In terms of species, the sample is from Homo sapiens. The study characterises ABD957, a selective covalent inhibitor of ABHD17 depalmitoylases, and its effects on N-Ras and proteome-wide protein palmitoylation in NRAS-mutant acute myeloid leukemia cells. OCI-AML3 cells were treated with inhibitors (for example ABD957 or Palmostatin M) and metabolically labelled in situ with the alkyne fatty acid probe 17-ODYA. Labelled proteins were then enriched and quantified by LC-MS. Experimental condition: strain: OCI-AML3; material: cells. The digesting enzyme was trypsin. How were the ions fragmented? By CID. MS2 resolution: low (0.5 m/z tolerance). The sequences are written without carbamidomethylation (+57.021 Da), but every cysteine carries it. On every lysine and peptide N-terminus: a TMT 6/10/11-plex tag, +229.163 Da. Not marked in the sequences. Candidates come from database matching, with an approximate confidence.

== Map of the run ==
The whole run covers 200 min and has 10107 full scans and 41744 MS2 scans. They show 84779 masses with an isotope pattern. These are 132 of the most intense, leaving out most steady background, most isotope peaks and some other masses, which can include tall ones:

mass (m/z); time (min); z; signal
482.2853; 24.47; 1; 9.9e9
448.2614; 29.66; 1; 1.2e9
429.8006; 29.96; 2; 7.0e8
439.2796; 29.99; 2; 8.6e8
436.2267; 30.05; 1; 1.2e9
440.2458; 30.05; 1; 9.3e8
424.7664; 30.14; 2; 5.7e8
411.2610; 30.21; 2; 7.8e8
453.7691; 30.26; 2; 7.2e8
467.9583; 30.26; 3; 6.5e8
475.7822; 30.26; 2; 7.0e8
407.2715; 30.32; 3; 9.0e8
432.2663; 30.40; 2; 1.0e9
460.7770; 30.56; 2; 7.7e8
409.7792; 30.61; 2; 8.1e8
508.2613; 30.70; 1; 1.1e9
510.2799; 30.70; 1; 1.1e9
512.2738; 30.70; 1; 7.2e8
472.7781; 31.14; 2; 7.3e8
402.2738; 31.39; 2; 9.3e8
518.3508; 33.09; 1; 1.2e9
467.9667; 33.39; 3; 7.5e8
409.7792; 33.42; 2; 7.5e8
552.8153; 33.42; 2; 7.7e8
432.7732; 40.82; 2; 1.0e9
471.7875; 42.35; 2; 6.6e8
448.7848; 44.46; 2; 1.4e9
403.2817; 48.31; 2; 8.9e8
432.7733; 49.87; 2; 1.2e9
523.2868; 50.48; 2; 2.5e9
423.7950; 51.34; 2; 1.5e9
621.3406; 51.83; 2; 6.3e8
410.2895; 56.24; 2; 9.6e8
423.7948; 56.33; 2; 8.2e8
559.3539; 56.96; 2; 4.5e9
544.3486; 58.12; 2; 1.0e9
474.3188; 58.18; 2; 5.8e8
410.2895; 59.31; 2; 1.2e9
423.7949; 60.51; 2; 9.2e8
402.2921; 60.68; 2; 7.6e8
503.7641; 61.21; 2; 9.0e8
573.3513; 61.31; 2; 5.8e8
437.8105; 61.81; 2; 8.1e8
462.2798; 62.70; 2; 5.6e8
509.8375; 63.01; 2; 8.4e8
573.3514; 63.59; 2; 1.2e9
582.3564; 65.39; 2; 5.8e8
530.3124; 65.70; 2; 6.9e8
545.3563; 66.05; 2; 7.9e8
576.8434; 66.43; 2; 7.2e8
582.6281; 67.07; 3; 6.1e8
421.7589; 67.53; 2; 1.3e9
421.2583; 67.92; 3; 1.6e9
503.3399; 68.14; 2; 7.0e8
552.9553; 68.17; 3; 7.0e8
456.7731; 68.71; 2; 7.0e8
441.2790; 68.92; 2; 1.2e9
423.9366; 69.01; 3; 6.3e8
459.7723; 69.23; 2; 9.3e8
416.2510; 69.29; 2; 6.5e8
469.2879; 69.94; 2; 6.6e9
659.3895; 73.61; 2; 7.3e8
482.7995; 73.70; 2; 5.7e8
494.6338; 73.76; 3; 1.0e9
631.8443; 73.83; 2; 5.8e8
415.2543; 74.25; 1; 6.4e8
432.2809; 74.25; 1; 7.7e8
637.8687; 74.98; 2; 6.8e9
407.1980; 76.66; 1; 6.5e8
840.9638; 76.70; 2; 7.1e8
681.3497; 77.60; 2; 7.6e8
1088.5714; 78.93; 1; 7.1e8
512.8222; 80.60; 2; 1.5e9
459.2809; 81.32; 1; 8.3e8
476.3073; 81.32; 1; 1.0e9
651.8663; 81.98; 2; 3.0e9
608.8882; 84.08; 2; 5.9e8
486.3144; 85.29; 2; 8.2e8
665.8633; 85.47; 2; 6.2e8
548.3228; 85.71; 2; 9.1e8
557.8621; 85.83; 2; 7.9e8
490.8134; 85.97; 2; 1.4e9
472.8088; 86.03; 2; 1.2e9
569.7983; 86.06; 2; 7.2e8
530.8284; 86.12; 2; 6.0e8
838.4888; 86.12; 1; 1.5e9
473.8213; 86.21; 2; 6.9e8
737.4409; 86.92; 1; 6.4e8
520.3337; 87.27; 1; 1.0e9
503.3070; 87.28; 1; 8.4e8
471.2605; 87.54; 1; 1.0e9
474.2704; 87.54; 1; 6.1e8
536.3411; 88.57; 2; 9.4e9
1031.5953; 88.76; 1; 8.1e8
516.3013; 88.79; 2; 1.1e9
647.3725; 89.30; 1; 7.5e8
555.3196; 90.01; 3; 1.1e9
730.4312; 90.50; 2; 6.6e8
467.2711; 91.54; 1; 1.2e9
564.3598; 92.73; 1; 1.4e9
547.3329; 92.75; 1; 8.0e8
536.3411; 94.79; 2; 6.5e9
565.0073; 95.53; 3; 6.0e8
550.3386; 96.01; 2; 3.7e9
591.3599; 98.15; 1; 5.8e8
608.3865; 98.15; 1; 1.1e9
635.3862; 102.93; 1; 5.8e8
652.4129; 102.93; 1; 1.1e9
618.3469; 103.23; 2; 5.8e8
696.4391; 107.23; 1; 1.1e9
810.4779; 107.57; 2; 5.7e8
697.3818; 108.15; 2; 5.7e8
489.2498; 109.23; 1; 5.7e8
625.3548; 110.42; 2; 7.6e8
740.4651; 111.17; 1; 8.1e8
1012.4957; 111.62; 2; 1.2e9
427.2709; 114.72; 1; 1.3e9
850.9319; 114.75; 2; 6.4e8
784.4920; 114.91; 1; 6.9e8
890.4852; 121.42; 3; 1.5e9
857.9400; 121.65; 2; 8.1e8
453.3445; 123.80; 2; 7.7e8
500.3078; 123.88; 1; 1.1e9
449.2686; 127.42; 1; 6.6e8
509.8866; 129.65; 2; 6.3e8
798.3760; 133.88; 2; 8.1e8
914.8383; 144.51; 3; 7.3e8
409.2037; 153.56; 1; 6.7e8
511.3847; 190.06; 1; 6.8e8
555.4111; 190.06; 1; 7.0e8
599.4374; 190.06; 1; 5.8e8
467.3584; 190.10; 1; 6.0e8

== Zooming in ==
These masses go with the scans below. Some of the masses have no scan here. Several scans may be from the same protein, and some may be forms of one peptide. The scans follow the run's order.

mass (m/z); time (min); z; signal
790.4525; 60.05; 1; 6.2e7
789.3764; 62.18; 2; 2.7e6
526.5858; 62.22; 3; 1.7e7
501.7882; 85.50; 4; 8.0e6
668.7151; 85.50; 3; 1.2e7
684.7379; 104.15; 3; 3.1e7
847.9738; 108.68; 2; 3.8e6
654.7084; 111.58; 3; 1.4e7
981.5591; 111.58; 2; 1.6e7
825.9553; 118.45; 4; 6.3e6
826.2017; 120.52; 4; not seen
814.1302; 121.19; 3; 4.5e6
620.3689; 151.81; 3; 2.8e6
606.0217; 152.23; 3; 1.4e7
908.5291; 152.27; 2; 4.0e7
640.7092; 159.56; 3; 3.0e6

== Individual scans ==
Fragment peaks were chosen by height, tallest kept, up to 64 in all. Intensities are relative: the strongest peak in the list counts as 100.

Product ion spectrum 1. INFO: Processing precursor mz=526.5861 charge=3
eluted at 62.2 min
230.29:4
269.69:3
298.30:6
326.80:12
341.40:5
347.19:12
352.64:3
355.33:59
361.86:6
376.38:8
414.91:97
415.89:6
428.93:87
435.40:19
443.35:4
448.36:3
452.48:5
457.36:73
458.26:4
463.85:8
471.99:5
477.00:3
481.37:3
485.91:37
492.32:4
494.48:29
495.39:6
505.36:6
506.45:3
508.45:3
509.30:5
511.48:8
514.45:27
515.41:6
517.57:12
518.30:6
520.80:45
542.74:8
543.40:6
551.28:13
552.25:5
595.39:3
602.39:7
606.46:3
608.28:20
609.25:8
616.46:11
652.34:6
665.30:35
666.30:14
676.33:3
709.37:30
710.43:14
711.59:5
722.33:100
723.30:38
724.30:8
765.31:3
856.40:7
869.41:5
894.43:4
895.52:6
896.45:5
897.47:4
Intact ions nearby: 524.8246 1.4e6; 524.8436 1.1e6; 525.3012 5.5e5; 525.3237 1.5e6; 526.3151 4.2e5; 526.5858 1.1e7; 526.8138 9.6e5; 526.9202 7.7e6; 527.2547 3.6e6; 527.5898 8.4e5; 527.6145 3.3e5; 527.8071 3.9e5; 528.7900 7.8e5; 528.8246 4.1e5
Putative peptide: HGGGGGGFGGGGFGS(+27.99)R [strong, 85%]
Annotated peaks:
* 722.33 = y8
* 428.93 = b8++
* 457.36 = b9++
* 355.33 = b7++
* 723.30 = y8 M+1
* 485.91 = b10++
* 665.30 = y7
* 709.37 = b7
* 514.45 = b11++
* 608.28 = y6
* 435.40 = y9++
* 710.43 = b7 M+1
* 666.30 = y7 M+1
* 551.28 = y5
* 326.80 = b6++
* 347.19 = y3
* 616.46 = b13++
* 542.74 = b12++
* 609.25 = y6 M+1
* 463.85 = y10++
* 856.40 = b8
* 361.86 = y8++
* 652.34 = b6
* 869.41 = y9
* 552.25 = y5 M+1
* 492.32 = y11++
* 595.39 = b5
* 606.46 = y15++
* 481.37 = b3

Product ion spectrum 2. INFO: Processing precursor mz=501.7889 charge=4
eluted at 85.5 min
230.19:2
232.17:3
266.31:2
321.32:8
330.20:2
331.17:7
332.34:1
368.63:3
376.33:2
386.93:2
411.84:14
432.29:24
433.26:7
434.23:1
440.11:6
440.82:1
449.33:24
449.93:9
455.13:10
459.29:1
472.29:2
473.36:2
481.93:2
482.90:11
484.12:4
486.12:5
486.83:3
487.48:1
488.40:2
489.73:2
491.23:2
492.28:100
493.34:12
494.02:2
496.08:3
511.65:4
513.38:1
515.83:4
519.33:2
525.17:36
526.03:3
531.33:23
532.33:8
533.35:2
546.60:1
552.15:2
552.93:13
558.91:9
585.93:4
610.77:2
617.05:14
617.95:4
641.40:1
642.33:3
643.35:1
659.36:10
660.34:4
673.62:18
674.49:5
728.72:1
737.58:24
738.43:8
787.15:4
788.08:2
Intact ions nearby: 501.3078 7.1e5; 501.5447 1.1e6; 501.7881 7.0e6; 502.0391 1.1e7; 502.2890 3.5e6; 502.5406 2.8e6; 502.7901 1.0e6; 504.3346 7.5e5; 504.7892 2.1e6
Putative peptide: HSKYEELQVTVGR [very strong, 99%]
Annotated peaks:
* 492.28 = b8+++
* 525.17 = b9+++
* 449.33 = b7+++
* 432.29 = y4
* 737.58 = b8++
* 531.33 = y5
* 673.62 = b7++
* 617.05 = b6++
* 411.84 = b6+++
* 659.36 = y6
* 558.91 = b10+++
* 321.32 = y6-H2O++
* 532.33 = y5 M+1
* 433.26 = y4 M+1
* 331.17 = y3
* 787.15 = b9++
* 515.83 = y9++
* 660.34 = y6 M+1
* 232.17 = y2

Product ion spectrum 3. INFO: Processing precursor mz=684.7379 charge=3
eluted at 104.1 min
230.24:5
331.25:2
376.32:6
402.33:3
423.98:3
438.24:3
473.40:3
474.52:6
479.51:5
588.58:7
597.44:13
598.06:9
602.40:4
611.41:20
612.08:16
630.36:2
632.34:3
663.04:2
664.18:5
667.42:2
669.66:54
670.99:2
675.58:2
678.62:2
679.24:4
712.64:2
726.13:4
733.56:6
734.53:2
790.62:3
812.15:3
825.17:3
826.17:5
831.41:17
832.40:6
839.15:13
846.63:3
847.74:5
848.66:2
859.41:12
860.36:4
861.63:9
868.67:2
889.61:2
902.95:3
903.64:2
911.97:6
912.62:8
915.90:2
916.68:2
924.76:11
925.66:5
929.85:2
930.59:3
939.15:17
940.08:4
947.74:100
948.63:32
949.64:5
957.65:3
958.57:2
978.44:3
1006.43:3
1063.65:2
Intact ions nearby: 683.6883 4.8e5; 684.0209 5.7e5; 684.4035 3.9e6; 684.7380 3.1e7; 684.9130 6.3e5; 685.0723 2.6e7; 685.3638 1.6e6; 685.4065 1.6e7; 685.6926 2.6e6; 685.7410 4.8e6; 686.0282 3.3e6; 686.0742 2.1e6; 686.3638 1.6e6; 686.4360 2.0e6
Putative peptide: TAAENDFVT(+27.99)LKK [weak, 40%]
Annotated peaks:
* 611.41 = y6++
* 831.41 = b6
* 839.15 = b11++
* 861.63 = y11++
* 376.32 = y1
* 733.56 = y2
* 832.40 = b6 M+1
* 826.17 = y10++
* 726.13 = y8++
* 602.40 = b4
* 957.65 = y4-H2O
* 790.62 = y9++
* 473.40 = b3
* 846.63 = y3
* 978.44 = b7
* 402.33 = b2
* 734.53 = y2 M+1
* 331.25 = b1
* 958.57 = y4-H2O M+1

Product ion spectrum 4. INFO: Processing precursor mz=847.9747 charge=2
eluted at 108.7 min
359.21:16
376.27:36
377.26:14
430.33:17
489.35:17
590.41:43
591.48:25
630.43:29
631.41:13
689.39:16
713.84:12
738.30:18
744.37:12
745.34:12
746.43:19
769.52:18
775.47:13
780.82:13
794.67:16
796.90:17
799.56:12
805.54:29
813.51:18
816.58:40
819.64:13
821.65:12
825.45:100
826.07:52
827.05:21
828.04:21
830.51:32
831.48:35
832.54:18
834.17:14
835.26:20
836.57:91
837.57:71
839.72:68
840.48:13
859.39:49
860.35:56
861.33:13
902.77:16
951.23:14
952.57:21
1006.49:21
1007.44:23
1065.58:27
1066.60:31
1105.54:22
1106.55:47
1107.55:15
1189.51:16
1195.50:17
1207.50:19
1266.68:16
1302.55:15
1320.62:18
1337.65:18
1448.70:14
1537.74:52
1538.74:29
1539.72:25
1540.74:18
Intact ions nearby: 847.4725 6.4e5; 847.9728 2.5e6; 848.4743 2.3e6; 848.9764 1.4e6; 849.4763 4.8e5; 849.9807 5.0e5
Putative peptide: T(+27.99)AAENDFVTLK [strong, 90%]
Annotated peaks:
* 836.57 = y5
* 859.39 = b6
* 590.41 = y3
* 376.27 = y1
* 630.43 = b4
* 1065.58 = y7
* 1105.54 = b8
* 1006.49 = b7
* 489.35 = y2
* 430.33 = b2
* 689.39 = y4
* 1189.51 = b9-NH3
* 359.21 = b1
* 1302.55 = b10-NH3
* 631.41 = b4 M+1
* 744.37 = b5

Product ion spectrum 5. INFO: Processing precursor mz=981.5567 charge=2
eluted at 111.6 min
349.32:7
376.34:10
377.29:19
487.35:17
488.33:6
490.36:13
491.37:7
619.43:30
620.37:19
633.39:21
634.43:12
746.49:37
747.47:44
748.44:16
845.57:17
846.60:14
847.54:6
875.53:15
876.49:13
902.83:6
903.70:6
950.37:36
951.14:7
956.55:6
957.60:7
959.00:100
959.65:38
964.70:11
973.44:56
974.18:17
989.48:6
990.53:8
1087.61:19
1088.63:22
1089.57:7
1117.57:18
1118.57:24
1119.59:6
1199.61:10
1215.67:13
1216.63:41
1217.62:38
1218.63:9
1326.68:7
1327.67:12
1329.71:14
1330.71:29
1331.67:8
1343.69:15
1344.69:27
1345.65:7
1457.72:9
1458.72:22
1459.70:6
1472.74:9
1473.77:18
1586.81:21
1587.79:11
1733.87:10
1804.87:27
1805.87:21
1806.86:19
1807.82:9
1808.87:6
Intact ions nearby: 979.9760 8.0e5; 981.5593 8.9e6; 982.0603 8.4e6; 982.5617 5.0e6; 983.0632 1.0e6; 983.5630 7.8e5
Putative peptide: FLEQQNQVLQT(+27.99)K [strong, 90%]
Annotated peaks:
* 747.47 = b4
* 1216.63 = b8
* 1217.62 = b8 M+1
* 746.49 = y4
* 619.43 = b3
* 1586.81 = b11
* 633.39 = y3
* 1087.61 = y7
* 377.29 = b1
* 1117.57 = b7
* 487.35 = y2-H2O or y6++
* 845.57 = y5
* 748.44 = b4 M+1
* 875.53 = b5
* 1343.69 = y9
* 1329.71 = b9
* 490.36 = b2
* 1215.67 = y8
* 1587.79 = b11 M+1
* 1199.61 = b8-NH3
* 376.34 = y1
* 1472.74 = y10
* 1457.72 = b10
* 1326.68 = y9-NH3
* 349.32 = a1
* 956.55 = y6-NH3
* 989.48 = b6

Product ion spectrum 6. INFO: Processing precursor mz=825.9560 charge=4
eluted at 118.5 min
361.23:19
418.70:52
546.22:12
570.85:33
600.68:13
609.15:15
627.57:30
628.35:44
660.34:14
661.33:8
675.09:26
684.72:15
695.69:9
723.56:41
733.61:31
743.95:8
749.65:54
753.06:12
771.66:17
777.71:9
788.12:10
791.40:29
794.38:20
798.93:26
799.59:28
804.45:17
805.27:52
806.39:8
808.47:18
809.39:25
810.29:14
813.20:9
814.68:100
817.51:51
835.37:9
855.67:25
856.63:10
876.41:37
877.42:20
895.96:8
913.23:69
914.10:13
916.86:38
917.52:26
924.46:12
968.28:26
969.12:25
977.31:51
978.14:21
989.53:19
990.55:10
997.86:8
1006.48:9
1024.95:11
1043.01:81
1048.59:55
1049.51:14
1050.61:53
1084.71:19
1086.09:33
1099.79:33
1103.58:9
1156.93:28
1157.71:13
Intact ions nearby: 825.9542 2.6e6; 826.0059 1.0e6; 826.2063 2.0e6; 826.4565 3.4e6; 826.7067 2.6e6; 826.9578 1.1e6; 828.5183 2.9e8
Putative peptide: TSQNSELNNMQDLVEDYKKK [very strong, 99%]
Annotated peaks:
* 1043.01 = y11++
* 749.65 = y6++
* 977.31 = y10++
* 876.41 = b6
* 1099.79 = y12++
* 733.61 = y2
* 627.57 = y4++
* 1156.93 = y13++
* 675.09 = b10++
* 809.39 = y14+++
* 855.67 = y8++
* 877.42 = b6 M+1
* 989.53 = b7
* 771.66 = y13+++
* 660.34 = b4
* 546.22 = b3 or y3++
* 990.55 = b7 M+1
* 695.69 = y11+++
* 1103.58 = b8

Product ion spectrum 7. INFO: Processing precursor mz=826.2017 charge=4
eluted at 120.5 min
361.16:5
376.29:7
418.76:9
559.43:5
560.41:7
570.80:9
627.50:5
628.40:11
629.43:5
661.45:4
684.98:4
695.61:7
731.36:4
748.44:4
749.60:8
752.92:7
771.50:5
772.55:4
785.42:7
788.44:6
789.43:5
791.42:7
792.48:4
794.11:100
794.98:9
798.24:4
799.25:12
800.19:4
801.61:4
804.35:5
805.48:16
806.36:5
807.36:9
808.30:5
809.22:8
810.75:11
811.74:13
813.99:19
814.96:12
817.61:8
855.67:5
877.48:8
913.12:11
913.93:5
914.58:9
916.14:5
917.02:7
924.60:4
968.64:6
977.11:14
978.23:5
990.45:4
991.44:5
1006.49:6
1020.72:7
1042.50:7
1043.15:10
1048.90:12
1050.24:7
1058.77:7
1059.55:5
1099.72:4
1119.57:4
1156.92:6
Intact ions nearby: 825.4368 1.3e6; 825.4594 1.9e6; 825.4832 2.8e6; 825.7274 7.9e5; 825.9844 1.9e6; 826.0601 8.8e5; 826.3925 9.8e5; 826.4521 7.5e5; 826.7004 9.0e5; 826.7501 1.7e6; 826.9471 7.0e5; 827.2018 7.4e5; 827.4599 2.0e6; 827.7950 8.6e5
Compared with scan 6, the neutral mass is about 0.98 Da heavier. The peaks in common include scan 6's y10++, y12++ and y14+++.
Putative peptide: TSQN(+0.98)SELNNMQDLVEDYKKK [moderate, 65%]; alternatively TSQ(+0.98)NSELNNMQDLVEDYKKK [very weak, 30%]
The peaks do not settle the modification site.
Annotated peaks (best match):
* 977.11 = y10++
* 799.25 = y7++
* 913.12 = y9++
* 809.22 = y14+++
* 877.48 = b6
* 376.29 = y1
* 661.45 = b4
* 990.45 = b7
* 1099.72 = y12++
* 748.44 = b5

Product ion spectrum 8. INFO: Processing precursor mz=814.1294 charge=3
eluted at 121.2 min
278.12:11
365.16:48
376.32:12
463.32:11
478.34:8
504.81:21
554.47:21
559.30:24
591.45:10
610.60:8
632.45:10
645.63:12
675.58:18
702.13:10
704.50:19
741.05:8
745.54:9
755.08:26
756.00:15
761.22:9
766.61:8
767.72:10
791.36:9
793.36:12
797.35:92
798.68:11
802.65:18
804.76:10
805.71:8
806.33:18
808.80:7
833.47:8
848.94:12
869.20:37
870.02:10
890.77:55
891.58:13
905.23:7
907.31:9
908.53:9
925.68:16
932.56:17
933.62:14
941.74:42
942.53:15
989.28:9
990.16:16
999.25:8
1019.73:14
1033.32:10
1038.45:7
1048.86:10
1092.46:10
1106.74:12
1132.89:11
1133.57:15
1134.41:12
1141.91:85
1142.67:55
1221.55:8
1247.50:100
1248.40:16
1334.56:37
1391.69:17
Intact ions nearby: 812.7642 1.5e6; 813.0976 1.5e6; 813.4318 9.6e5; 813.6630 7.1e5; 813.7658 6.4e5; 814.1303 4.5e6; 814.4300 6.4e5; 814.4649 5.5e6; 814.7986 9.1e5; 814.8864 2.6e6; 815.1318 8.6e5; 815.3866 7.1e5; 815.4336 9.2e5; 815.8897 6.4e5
Putative peptide: DVDNAYMIKVELQSK [very strong, 99%]
Annotated peaks:
* 941.74 = y12++
* 869.20 = b11++
* 755.08 = b9++
* 559.30 = b3
* 704.50 = y4
* 932.56 = y6
* 925.68 = b12++
* 1133.57 = b8-H2O
* 376.32 = y1
* 848.94 = y10++
* 1134.41 = b8-H2O M+1
* 645.63 = y7++
* 463.32 = y2
* 1033.32 = b14++
* 1048.86 = y14++
* 702.13 = y8++
* 767.72 = y9++
* 591.45 = y3
* 804.76 = b10++
* 907.31 = b6
* 999.25 = y13++
* 833.47 = y5
* 1038.45 = b7

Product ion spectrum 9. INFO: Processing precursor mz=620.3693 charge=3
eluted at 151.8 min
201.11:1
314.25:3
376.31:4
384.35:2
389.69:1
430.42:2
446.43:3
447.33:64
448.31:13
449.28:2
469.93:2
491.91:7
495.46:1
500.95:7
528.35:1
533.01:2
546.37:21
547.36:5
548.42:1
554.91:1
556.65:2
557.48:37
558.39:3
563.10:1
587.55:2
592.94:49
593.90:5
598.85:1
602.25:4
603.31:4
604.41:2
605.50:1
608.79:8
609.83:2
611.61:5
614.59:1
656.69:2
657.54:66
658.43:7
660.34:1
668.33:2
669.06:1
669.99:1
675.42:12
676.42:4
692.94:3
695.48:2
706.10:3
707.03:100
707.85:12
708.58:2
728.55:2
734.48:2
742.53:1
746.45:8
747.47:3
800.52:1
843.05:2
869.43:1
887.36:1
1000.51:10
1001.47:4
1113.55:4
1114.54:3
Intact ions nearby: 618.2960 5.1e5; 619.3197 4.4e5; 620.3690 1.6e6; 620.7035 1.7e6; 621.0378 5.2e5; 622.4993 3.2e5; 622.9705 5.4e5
Putative peptide: NLDLDSIIAEVKA [very strong, 99%]
Annotated peaks:
* 707.03 = b11++
* 657.54 = b10++
* 447.33 = y2
* 592.94 = b9++
* 557.48 = b8++
* 546.37 = y3
* 448.31 = y2 M+1
* 675.42 = y4
* 1000.51 = b7
* 746.45 = y5
* 491.91 = b7-H2O++
* 500.95 = b7++
* 547.36 = y3 M+1
* 1001.47 = b7 M+1
* 1113.55 = b8
* 676.42 = y4 M+1
* 692.94 = y11-H2O++
* 747.47 = y5 M+1
* 1114.54 = b8 M+1

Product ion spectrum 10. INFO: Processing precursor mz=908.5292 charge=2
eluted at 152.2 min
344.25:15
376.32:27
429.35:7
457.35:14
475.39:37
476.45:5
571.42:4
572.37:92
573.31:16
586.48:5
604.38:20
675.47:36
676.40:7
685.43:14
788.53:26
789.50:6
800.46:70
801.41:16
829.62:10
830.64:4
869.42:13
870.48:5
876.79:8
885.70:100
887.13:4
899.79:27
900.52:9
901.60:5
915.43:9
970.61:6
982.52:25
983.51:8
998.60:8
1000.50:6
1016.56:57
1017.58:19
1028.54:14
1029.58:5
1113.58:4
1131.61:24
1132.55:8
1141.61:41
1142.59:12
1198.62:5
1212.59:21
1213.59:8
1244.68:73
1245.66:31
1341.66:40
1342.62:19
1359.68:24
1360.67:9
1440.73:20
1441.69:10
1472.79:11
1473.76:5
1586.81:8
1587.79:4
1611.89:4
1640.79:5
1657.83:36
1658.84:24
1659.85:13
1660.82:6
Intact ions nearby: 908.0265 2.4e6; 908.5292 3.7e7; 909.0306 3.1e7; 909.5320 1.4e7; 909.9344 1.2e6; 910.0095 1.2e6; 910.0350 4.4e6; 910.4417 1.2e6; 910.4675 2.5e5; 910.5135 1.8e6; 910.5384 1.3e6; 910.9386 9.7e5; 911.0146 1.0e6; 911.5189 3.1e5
Putative peptide: NLDLDS(+27.99)IIAEVK [strong, 90%]
Annotated peaks:
* 572.37 = b3
* 1244.68 = y9
* 800.46 = b5
* 1016.56 = y7
* 1141.61 = b8
* 1341.66 = b10
* 475.39 = y2
* 675.47 = y4
* 1245.66 = y9 M+1
* 376.32 = y1
* 899.79 = precursor-H2O++
* 788.53 = y5
* 1131.61 = y8
* 1359.68 = y10
* 1212.59 = b9
* 1440.73 = b11
* 604.38 = y3
* 1342.62 = b10 M+1
* 1017.58 = y7 M+1
* 573.31 = b3 M+1
* 801.41 = b5 M+1
* 344.25 = b1
* 1028.54 = b7
* 457.35 = b2 or y2-H2O
* 685.43 = b4
* 1142.59 = b8 M+1
* 1472.79 = y11
* 1441.69 = b11 M+1
* 1360.67 = y10 M+1
* 915.43 = b6
* 1213.59 = b9 M+1
* 998.60 = y7-H2O
* 1132.55 = y8 M+1
* 676.40 = y4 M+1
* 429.35 = a2
* 1000.50 = a7
* 789.50 = y5 M+1
* 1473.76 = y11 M+1
* 1029.58 = b7 M+1
* 476.45 = y2 M+1
* 586.48 = y3-H2O

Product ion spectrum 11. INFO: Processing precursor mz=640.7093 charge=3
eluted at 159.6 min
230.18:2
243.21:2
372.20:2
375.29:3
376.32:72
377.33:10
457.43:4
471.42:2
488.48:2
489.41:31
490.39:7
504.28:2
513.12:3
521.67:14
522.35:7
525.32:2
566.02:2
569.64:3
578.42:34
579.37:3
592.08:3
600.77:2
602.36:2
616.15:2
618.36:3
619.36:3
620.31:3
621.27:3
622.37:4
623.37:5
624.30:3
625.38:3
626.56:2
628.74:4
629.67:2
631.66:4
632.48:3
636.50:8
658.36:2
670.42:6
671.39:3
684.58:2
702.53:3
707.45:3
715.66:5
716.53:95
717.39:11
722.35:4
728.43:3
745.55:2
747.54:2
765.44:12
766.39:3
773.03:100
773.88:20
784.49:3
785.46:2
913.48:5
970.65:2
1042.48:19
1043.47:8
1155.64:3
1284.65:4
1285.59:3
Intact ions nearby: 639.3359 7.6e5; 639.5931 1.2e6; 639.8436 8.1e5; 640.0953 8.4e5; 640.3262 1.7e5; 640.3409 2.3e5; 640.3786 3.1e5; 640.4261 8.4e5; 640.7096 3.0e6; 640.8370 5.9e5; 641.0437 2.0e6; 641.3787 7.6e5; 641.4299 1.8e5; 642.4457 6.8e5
Putative peptide: VDLLN(+0.98)QEIEFLK [weak, 50%]; alternatively VDLLNQ(+0.98)EIEFLK [weak, 45%]
The peaks do not settle the modification site.
Annotated peaks (best match):
* 773.03 = b11++
* 716.53 = b10++
* 376.32 = y1
* 578.42 = b8++
* 489.41 = y2
* 1042.48 = b7
* 521.67 = b7++
* 765.44 = y4
* 377.33 = y1 M+1
* 636.50 = y3
* 1043.47 = b7 M+1
* 490.39 = y2 M+1
* 670.42 = b4
* 913.48 = b6
* 457.43 = b6++
* 1284.65 = b9
* 766.39 = y4 M+1
* 618.36 = y3-H2O
* 1285.59 = b9 M+1
* 1155.64 = b8
* 671.39 = b4 M+1
* 707.45 = b10-H2O++
* 747.54 = y4-H2O

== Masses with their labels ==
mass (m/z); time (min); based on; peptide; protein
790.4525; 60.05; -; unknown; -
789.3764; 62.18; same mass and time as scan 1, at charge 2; HGGGGGGFGGGGFGS(+27.99)R; KRT2 (or a close relative), a contaminant
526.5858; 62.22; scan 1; HGGGGGGFGGGGFGS(+27.99)R; KRT2 (or a close relative), a contaminant
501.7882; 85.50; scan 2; HSKYEELQVTVGR; KRT2 (or a close relative), a contaminant
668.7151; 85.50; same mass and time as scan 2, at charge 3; HSKYEELQVTVGR; KRT2 (or a close relative), a contaminant
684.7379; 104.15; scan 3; TAAENDFVT(+27.99)LKK (only a guess); KRT2 (or a close relative), a contaminant, if the peptide is right
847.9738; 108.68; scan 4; T(+27.99)AAENDFVTLK; KRT2 (or a close relative), a contaminant
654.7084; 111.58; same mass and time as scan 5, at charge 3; FLEQQNQVLQT(+27.99)K; KRT2 (or a close relative), a contaminant
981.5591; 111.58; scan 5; FLEQQNQVLQT(+27.99)K; KRT2 (or a close relative), a contaminant
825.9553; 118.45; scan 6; TSQNSELNNMQDLVEDYKKK; KRT2 (or a close relative), a contaminant
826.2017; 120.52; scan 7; TSQN(+0.98)SELNNMQDLVEDYKKK (site uncertain); KRT2 (or a close relative), a contaminant
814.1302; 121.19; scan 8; DVDNAYMIKVELQSK; KRT2 (or a close relative), a contaminant
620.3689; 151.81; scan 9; NLDLDSIIAEVKA; KRT2 (or a close relative), a contaminant
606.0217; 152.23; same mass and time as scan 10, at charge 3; NLDLDS(+27.99)IIAEVK; KRT2 (or a close relative), a contaminant
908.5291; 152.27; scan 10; NLDLDS(+27.99)IIAEVK; KRT2 (or a close relative), a contaminant
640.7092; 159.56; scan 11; VDLLN(+0.98)QEIEFLK (site uncertain); KRT2 (or a close relative), a contaminant

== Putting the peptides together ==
- Scans 1, 2, 4, 5, 6, 7, 8, 9, 10 and 11: 9 peptides of Keratin, type II cytoskeletal 2 epidermal (KRT2, P35908), a common contaminant. These scans cover residues 46-61, 198-209, 248-267, 276-286, 288-314, 342-354 and 372-384 of its 639 residues. 3 of the peptides could also come from a close relative. Scan 3 may belong here too.